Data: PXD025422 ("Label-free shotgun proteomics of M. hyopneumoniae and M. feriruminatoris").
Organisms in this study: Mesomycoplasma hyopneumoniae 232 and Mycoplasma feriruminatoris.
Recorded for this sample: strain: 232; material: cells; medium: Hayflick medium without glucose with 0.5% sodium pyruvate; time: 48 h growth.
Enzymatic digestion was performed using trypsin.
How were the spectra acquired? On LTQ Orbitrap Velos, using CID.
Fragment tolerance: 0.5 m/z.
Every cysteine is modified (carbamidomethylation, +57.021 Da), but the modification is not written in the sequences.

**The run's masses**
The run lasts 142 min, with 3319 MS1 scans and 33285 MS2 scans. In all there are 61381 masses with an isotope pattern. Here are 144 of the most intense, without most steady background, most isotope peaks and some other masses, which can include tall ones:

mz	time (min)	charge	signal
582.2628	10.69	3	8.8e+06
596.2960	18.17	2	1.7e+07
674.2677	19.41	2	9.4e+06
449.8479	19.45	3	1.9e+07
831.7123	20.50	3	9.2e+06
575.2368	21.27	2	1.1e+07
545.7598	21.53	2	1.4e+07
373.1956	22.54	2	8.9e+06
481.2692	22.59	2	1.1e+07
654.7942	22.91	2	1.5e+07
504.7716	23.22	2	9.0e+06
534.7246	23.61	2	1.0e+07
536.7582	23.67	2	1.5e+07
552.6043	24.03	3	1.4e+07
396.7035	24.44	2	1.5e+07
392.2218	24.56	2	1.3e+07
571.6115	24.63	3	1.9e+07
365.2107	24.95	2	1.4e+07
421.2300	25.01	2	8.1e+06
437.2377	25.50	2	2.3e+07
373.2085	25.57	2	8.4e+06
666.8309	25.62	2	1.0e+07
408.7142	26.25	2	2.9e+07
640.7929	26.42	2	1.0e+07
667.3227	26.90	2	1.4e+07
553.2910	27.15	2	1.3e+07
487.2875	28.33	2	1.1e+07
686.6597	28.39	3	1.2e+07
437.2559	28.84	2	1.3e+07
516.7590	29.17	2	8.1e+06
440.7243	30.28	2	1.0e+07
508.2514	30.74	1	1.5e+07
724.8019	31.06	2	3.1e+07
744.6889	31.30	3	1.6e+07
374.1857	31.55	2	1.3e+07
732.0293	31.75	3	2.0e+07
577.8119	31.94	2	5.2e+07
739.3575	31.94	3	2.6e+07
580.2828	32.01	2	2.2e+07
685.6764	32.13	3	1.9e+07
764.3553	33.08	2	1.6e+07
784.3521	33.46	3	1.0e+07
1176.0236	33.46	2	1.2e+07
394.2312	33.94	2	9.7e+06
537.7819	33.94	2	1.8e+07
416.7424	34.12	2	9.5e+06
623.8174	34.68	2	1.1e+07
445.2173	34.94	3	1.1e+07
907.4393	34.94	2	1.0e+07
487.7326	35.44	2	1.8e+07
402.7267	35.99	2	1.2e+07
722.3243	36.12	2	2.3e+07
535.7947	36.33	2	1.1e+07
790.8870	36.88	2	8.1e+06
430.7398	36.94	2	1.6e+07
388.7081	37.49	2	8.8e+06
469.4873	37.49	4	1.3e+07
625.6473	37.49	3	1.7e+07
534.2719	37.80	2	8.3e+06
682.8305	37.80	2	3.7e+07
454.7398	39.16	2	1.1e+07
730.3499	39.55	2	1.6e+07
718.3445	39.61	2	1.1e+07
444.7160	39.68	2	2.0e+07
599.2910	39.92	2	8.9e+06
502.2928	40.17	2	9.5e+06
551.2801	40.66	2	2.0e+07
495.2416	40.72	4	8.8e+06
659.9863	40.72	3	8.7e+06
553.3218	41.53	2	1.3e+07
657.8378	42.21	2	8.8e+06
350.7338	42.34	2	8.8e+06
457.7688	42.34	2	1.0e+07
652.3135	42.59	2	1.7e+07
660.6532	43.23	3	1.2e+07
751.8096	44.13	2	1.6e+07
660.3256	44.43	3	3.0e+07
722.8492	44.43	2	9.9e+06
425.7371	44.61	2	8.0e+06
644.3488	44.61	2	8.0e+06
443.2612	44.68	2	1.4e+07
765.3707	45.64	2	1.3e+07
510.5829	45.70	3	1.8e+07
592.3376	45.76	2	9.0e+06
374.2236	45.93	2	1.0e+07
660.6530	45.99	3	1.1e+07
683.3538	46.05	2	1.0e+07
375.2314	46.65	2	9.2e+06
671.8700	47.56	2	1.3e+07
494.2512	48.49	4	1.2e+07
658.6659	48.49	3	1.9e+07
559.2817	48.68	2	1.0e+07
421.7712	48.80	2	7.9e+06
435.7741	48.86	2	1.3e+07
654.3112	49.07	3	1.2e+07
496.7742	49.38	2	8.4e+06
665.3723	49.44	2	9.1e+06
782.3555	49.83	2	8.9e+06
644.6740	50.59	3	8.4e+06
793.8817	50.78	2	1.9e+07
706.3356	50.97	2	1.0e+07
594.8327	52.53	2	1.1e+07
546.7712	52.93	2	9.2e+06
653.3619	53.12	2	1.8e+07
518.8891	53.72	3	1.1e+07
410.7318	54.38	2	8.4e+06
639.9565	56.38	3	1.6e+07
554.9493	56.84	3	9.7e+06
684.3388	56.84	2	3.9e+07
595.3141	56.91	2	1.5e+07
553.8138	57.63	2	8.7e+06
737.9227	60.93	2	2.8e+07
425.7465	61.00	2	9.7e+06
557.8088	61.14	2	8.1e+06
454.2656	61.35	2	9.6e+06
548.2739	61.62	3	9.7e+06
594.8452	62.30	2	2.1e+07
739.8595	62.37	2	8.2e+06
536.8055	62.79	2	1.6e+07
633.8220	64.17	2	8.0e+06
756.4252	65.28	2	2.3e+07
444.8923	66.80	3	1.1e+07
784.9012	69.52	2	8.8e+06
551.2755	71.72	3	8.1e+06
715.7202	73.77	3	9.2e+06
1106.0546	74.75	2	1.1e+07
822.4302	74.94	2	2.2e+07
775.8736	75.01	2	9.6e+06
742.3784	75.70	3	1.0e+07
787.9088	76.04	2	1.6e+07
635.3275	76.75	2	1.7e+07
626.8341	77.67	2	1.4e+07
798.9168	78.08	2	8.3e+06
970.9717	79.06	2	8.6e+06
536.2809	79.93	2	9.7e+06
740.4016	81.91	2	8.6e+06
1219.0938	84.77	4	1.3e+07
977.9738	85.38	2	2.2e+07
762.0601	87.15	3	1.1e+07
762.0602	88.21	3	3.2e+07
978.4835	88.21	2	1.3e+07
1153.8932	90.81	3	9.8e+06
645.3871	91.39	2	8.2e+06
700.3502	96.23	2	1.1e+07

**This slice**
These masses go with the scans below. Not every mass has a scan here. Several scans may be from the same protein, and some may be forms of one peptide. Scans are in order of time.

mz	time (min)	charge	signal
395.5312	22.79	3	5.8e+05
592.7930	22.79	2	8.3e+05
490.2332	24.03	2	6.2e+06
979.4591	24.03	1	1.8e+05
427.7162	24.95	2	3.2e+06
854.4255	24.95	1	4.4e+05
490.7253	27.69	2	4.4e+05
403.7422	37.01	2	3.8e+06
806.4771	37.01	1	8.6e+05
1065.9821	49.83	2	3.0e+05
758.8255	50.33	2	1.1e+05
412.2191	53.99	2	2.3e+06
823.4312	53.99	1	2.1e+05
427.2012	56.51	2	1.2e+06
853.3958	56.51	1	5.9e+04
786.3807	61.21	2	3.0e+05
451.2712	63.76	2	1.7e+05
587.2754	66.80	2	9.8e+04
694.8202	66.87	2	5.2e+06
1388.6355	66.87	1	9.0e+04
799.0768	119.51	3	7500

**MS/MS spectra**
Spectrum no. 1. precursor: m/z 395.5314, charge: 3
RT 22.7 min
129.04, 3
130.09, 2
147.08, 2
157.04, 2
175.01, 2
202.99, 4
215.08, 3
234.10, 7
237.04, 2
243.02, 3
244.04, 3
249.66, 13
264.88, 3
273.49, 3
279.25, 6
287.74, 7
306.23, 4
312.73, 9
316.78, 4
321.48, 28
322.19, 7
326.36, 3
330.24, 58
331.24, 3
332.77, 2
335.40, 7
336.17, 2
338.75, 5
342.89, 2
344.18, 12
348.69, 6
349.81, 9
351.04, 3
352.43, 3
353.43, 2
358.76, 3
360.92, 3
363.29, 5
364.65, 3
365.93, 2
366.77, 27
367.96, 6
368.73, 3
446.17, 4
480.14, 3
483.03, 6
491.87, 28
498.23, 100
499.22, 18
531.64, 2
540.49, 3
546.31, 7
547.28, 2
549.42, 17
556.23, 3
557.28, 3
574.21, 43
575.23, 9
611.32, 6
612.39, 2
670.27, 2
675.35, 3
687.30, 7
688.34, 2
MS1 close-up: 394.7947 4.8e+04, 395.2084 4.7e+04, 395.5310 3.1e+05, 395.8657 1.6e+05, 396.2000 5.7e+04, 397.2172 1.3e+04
Peak assignments:
y1 +K	147.08
y2 +S	234.10
y4 +TY	498.23
y4^2	249.66
y5 +I	611.32
y8^2 +KDQ	491.87
y9^2 +D	549.42
y9^3	366.77
b2 +SD	202.99
b4 +KD	446.17
b5 +Q	574.21
b6 +I	687.30
b6^2	344.18
y1-18	129.04
a2	175.01
y4 M+1	499.22
b5 M+1	575.23
y5 M+1	612.39
b6 M+1	688.34
Potential peptides:
  SDKDQITYSK (prob. 98%)
Protein: Protein p102 (P102, Q601M0, Mesomycoplasma hyopneumoniae)

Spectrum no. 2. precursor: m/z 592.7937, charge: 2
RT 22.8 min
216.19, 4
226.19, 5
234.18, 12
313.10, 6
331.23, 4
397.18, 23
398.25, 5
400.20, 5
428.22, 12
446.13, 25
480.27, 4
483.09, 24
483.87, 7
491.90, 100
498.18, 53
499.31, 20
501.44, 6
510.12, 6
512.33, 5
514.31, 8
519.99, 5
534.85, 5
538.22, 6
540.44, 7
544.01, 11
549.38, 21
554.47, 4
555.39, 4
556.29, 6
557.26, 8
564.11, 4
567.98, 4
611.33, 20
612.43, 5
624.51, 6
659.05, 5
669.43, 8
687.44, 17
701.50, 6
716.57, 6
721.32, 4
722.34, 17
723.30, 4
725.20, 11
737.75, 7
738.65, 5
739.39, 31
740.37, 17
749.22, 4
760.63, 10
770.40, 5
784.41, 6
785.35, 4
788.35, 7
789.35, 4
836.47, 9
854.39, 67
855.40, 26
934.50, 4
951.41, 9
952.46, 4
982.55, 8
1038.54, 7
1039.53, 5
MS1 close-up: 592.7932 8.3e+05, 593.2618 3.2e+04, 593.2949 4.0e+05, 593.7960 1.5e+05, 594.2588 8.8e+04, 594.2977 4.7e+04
Same neutral mass as scan 1, in a different charge state and at about the same time. The peaks in common include scan 1's b4, b6, y2, y4, y5, y8^2 and y9^2.
Peak assignments:
y2 +SK	234.18
y3 +Y	397.18
y4 +T	498.18
y5 +I	611.33
y6 +Q	739.39
y7 +D	854.39
y8 +K	982.55
y8^2	491.90
y9^2 +D	549.38
b3 +SDK	331.23
b4 +D	446.13
b6 +QI	687.44
b7 +T	788.35
b8 +Y	951.41
b9 +S	1038.54
y2-18	216.19
y4-18	480.27
y6-18	721.32
y6-17	722.34
y7-18	836.47
b3-18	313.10
b5-18	556.29
b5-17	557.26
b7-18	770.40
b8-17	934.50
y3 M+1	398.25
y4 M+1	499.31
y5 M+1	612.43
y6-17 M+1	723.30
y6 M+1	740.37
b7 M+1	789.35
y7 M+1	855.40
b8 M+1	952.46
b9 M+1	1039.53
Potential peptides:
  SDKDQITYSK (prob. 99%)
Protein: Protein p102 (P102, Q601M0, Mesomycoplasma hyopneumoniae)

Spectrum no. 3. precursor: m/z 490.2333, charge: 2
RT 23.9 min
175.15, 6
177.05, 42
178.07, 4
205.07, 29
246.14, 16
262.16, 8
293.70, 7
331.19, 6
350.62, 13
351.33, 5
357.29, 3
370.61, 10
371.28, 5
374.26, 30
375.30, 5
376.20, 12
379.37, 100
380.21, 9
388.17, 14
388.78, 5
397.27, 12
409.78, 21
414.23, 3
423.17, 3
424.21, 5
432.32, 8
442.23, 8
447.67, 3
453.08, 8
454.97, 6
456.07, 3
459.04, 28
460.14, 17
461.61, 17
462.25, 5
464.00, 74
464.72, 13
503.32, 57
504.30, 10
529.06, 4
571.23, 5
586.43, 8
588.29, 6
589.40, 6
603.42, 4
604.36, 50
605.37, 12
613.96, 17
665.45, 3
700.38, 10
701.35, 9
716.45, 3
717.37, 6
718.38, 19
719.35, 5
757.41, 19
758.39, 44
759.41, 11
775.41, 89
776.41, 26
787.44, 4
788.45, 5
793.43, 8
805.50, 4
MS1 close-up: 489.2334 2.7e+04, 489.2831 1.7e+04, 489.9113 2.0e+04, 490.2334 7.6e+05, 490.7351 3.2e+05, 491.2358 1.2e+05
Peak assignments:
y1 +R	175.15
y2 +A	246.14
y3 +Q	374.26
y4 +E	503.32
y5 +T	604.36
y6 +N	718.38
y7 +G	775.41
y7^2	388.17
b2 +GF	205.07
b3 +G	262.16
b4 +N	376.20
b8	805.50
y3-17	357.29
y5-18	586.43
y6-18	700.38
y7-18	757.41
y7-17	758.39
y7-18^2	379.37
b6-18	588.29
b7-17	717.37
b8-18	787.44
b8-17	788.45
a2	177.05
y3 M+1	375.30
y4 M+1	504.30
y5 M+1	605.37
y6 M+1	719.35
y7-17 M+1	759.41
y7 M+1	776.41
Potential peptides:
  GFGNTEQAR (prob. 99%)
Protein: Protein p102 (P102, Q601M0, Mesomycoplasma hyopneumoniae)

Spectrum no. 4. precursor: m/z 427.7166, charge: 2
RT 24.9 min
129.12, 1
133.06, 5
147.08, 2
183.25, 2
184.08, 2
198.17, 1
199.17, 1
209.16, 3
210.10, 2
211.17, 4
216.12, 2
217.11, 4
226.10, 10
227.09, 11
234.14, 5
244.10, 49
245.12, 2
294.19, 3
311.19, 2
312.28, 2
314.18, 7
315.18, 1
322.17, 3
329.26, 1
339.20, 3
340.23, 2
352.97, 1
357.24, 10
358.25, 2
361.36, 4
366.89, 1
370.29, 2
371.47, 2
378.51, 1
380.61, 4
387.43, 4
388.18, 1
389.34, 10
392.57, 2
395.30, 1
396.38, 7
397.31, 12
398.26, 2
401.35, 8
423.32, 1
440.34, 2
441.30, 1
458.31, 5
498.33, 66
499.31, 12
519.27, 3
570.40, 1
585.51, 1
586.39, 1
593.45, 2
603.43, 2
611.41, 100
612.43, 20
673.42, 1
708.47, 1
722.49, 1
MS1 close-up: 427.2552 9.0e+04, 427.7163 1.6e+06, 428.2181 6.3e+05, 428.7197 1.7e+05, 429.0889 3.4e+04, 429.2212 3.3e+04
Relative to scan 1, this peptide measures about 330.15 Da lighter. Shared peaks include scan 1's y1, y2, y4 and y5. Moved by the same mass: scan 1's b5 to 244.10 (b2 here), b6 to 357.24 (b3 here).
Peak assignments:
y1 +K	147.08
y2 +S	234.14
y3 +Y	397.31
y4 +T	498.33
y5 +I	611.41
y6^2 +Q	370.29
b2 +DQ	244.10
b3 +I	357.24
b4 +T	458.31
y2-17	217.11
b2-18	226.10
b2-17	227.09
b3-18	339.20
b4-18	440.34
b3 M+1	358.25
y3 M+1	398.26
y4 M+1	499.31
y5 M+1	612.43
Potential peptides:
  DQITYSK (prob. 99%)
Protein: Protein p102 (P102, Q601M0, Mesomycoplasma hyopneumoniae)

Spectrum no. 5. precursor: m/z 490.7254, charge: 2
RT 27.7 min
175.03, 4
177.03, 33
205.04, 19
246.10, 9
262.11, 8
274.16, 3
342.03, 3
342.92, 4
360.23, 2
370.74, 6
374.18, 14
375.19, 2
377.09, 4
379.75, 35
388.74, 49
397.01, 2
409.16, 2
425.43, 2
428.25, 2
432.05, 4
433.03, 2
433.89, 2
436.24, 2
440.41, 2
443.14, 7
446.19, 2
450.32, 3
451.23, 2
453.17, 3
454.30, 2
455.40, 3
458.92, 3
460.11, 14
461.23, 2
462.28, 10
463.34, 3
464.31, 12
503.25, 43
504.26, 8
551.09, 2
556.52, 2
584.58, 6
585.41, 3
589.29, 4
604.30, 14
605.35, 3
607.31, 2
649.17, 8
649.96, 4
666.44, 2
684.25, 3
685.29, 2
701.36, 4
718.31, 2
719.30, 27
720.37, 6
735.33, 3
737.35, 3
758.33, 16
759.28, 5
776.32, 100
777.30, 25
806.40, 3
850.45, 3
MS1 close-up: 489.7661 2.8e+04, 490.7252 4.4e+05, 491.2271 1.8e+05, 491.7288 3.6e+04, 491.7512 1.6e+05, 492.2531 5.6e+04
Compared with scan 3, this peptide measures about 0.98 Da heavier. Shared peaks include that scan's b2, b3, y1, y2, y3, y4 and y5.
Peak assignments:
y1 +R	175.03
y2 +A	246.10
y3 +Q	374.18
y4 +E	503.25
y5 +T	604.30
y6 +N[Deamidated]	719.30
y7 +G	776.32
y7^2	388.74
y8^2 +F	462.28
b2 +GF	205.04
b3 +G	262.11
b4 +N[Deamidated]	377.09
b6 +TE	607.31
b7 +Q	735.33
b8 +A	806.40
y6-18	701.36
y7-18	758.33
y7-18^2	379.75
b5-18	460.11
b6-18	589.29
b7-17	718.31
a2	177.03
y3 M+1	375.19
y4 M+1	504.26
y5 M+1	605.35
y6 M+1	720.37
y7 M+1	777.30
Potential peptides:
  GFGN[Deamidated]TEQAR (prob. 99%)
Protein: Protein p102 (P102, Q601M0, Mesomycoplasma hyopneumoniae)

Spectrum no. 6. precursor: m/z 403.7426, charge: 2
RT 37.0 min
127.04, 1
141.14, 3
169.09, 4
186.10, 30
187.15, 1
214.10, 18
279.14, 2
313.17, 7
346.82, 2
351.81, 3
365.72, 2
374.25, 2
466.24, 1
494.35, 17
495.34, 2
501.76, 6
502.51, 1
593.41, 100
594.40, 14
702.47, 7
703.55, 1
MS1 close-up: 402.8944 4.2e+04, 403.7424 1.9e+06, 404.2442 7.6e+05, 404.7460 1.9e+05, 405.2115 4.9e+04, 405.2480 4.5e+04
Peak assignments:
y4	494.35
y5 +V	593.41
b2 +NV	214.10
b3 +V	313.17
a2	186.10
y4 M+1	495.34
y5 M+1	594.40
Potential peptides:
  NVVIYAK (prob. 98%)
Protein: Protein p102 (P102, Q601M0, Mesomycoplasma hyopneumoniae)

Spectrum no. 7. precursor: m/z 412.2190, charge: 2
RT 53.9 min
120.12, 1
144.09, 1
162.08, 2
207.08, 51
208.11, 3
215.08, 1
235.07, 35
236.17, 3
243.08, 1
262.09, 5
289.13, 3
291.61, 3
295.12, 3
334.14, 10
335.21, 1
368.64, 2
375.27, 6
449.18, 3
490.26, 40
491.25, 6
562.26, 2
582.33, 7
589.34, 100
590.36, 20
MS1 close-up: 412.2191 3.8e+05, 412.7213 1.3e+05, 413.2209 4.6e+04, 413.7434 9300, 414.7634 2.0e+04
Peak assignments:
y2 +SR	262.09
y3 +L	375.27
y4 +D	490.26
y5 +V	589.34
y5^2	295.12
y6^2 +F	368.64
b2 +SF	235.07
b3 +V	334.14
b4 +D	449.18
b5 +L	562.26
a2	207.08
imm(F)	120.12
y4 M+1	491.25
y5 M+1	590.36
Potential peptides:
  SFVDLSR (prob. 99%)
Protein: Protein p102 (P102, Q601M0, Mesomycoplasma hyopneumoniae)

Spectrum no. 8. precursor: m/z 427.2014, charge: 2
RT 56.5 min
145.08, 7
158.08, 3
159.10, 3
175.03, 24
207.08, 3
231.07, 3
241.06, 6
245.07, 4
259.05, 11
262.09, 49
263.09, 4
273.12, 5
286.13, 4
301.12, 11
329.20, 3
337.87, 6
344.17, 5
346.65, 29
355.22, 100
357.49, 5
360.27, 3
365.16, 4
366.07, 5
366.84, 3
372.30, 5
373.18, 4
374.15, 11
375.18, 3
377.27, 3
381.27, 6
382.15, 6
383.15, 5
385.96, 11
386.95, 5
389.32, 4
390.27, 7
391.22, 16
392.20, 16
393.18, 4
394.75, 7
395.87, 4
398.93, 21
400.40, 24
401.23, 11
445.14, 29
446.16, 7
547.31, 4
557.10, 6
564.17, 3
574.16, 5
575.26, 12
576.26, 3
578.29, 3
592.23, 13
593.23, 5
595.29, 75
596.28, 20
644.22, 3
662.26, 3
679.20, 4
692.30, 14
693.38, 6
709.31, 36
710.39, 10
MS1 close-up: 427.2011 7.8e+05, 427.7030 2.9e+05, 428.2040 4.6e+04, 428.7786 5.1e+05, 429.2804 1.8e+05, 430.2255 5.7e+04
Peak assignments:
y1 +R	175.03
y2 +S	262.09
y4 +WF	595.29
y5 +N	709.31
y5^2	355.22
y6^2 +S	398.93
b2 +GS	145.08
b3 +N	259.05
b4 +W	445.14
b5 +F	592.23
b6 +S	679.20
y1-17	158.08
y2-17	245.07
y3-18	391.22
y4-17	578.29
y5-17	692.30
b3-18	241.06
b5-18	574.16
b5-17	575.26
b6-17	662.26
a3	231.07
imm(W)	159.10
b4 M+1	446.16
b5-17 M+1	576.26
b5 M+1	593.23
y4 M+1	596.28
y5-17 M+1	693.38
y5 M+1	710.39
Potential peptides:
  GSNWFSR (prob. 99%)
Protein: Protein p102 (P102, Q601M0, Mesomycoplasma hyopneumoniae)

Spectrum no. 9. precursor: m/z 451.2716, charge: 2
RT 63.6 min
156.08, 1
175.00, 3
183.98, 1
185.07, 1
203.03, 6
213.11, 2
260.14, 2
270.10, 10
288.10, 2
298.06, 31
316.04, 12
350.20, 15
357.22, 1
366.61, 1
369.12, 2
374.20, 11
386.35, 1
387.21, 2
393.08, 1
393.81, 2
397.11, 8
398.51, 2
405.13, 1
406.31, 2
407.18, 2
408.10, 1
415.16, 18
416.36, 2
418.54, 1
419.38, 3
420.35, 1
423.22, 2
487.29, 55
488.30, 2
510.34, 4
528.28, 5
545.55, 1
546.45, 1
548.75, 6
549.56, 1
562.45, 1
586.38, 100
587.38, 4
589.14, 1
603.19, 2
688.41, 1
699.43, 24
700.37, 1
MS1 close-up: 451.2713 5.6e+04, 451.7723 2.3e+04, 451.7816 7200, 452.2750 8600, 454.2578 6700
Peak assignments:
y3 +NLK	374.20
y4 +L	487.29
y5 +V	586.38
y6 +I	699.43
y6^2	350.20
b2 +DS	203.03
b3 +I	316.04
b4 +V	415.16
b5 +L	528.28
b3-18	298.06
b4-18	397.11
b5-18	510.34
a2	175.00
a4	387.21
b4 M+1	416.36
y4 M+1	488.30
y5 M+1	587.38
y6 M+1	700.37
Potential peptides:
  DSIVLNLK (prob. 99%)
Protein: Protein p102 (P102, Q601M0, Mesomycoplasma hyopneumoniae)

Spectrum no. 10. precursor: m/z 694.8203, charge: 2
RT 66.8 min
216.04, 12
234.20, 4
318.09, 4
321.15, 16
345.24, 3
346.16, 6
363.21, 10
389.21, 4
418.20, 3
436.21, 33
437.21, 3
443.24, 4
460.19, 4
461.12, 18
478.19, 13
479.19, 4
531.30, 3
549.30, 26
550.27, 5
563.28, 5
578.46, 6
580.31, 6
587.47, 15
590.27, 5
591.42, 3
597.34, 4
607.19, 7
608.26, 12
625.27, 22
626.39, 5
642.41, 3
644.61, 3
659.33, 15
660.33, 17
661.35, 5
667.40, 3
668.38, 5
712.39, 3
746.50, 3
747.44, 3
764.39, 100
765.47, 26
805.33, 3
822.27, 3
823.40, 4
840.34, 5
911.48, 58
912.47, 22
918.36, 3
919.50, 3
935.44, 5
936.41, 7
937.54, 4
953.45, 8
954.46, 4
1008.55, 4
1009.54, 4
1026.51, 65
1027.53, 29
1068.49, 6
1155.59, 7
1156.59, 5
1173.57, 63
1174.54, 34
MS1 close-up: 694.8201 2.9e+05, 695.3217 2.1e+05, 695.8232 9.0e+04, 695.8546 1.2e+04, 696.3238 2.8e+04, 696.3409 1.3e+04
Peak assignments:
y2 +SK	234.20
y3 +S	321.15
y4 +D	436.21
y5 +I	549.30
y7 +SQ	764.39
y8 +F	911.48
y9 +D	1026.51
y10 +F	1173.57
y10^2	587.47
b2 +TN	216.04
b3 +F	363.21
b4 +D	478.19
b5 +F	625.27
b6 +S	712.39
b7 +Q	840.34
b8 +I	953.45
b9 +D	1068.49
y4-18	418.20
y5-18	531.30
y6-18	659.33
y6-17	660.33
y7-17	747.44
y9-18	1008.55
b3-18	345.24
b3-17	346.16
b4-18	460.19
b4-17	461.12
b5-18	607.19
b5-17	608.26
b7-18	822.27
b7-17	823.40
b8-18	935.44
b8-17	936.41
a5	597.34
y4 M+1	437.21
b4 M+1	479.19
y5 M+1	550.27
b5 M+1	626.39
y6-17 M+1	661.35
y7 M+1	765.47
y8 M+1	912.47
b8-17 M+1	937.54
b8 M+1	954.46
y9 M+1	1027.53
y10 M+1	1174.54
Potential peptides:
  TNFDFSQIDSSK (prob. 99%)
Protein: Protein p102 (P102, Q601M0, Mesomycoplasma hyopneumoniae)

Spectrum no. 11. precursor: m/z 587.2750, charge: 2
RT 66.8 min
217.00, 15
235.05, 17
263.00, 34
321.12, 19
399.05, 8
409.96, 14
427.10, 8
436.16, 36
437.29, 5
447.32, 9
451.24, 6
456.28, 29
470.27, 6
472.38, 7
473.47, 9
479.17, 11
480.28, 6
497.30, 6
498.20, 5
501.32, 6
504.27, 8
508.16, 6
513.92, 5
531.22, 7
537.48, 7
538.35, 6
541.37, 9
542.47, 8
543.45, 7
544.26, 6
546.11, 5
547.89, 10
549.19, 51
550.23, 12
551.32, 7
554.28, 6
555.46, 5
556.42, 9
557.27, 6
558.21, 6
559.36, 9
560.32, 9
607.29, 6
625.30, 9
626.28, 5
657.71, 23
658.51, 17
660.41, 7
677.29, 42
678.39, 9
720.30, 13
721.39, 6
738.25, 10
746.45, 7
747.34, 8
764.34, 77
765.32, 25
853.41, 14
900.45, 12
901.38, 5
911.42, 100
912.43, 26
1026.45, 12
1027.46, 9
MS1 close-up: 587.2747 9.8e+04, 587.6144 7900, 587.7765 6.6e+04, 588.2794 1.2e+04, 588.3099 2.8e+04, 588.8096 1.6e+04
Against scan 10, the neutral mass is about 215.09 Da lighter. Shared peaks include that scan's y3, y4, y5, y7, y8 and y9. Moved by the same mass: scan 10's b4 to 263.00 (b2 here), b6 to 497.30 (b4 here), b7 to 625.30 (b5 here), b8 to 738.25 (b6 here), b9 to 853.41 (b7 here).
Peak assignments:
y3 +SSK	321.12
y4 +D	436.16
y5 +I	549.19
y6 +Q	677.29
y7 +S	764.34
y8 +F	911.42
y8^2	456.28
y9 +D	1026.45
b2 +FD	263.00
b4 +FS	497.30
b5 +Q	625.30
b6 +I	738.25
b7 +D	853.41
y2-17	217.00
y5-18	531.22
y7-18	746.45
y7-17	747.34
y8-18^2	447.32
b4-18	479.17
b5-18	607.29
b6-18	720.30
a2	235.05
y4 M+1	437.29
y5 M+1	550.23
y6 M+1	678.39
y7 M+1	765.32
y8 M+1	912.43
Potential peptides:
  FDFSQIDSSK (prob. 99%)
Protein: Protein p102 (P102, Q601M0, Mesomycoplasma hyopneumoniae)

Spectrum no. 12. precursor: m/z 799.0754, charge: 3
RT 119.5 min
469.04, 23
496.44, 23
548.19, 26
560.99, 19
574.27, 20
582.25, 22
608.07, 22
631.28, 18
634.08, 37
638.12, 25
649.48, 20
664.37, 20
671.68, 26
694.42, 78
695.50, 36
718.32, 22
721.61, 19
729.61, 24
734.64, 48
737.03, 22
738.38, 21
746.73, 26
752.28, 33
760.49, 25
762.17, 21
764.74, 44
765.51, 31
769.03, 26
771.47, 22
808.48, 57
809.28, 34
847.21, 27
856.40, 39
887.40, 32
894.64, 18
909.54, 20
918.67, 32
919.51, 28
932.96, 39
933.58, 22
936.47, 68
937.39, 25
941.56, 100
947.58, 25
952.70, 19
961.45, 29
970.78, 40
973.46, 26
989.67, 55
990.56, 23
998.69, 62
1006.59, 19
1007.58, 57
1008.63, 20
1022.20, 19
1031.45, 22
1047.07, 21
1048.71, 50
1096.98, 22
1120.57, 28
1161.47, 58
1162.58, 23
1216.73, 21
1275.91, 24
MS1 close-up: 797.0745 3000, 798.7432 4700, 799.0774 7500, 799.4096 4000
Peak assignments:
y5	694.42
y6 +N	808.48
y7 +Q	936.47
y7^2	469.04
y8 +A	1007.58
y9 +L	1120.57
y9^2	560.99
y15^2	941.56
y17^2 +TL	1048.71
b11^2	638.12
y5 M+1	695.50
y6 M+1	809.28
y7 M+1	937.39
y8 M+1	1008.63
Potential peptides:
  ANLTLMEFQILLAQNFENER picked at isotope +1 (prob. 80%)
  AN[Deamidated]LTLMEFQILLAQNFENER (prob. 5%)
Protein: Protein p102 (P102, Q601M0, Mesomycoplasma hyopneumoniae)

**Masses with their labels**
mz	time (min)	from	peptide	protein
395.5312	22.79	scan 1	SDKDQITYSK	P102
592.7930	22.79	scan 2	SDKDQITYSK	P102
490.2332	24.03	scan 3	GFGNTEQAR	P102
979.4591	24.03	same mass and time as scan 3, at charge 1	GFGNTEQAR	P102
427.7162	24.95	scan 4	DQITYSK	P102
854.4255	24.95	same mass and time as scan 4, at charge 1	DQITYSK	P102
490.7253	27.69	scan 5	GFGN[Deamidated]TEQAR	P102
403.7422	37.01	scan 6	NVVIYAK	P102
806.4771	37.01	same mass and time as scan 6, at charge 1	NVVIYAK	P102
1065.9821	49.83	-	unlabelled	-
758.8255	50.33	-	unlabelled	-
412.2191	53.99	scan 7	SFVDLSR	P102
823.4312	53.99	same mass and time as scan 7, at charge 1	SFVDLSR	P102
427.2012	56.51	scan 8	GSNWFSR	P102
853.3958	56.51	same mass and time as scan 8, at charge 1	GSNWFSR	P102
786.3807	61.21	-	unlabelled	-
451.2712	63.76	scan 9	DSIVLNLK	P102
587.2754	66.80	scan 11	FDFSQIDSSK	P102
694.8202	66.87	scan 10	TNFDFSQIDSSK	P102
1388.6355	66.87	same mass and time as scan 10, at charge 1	TNFDFSQIDSSK	P102
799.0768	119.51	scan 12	ANLTLMEFQILLAQNFENER picked at isotope +1 (modification uncertain)	P102

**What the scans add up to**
- Scans 1, 2, 3, 4, 5, 6, 7, 8, 9, 10, 11 and 12: 10 peptides of Protein p102 (P102, Q601M0, Mesomycoplasma hyopneumoniae). These scans cover residues 66-73, 131-147 and 153-207 of its 904 residues.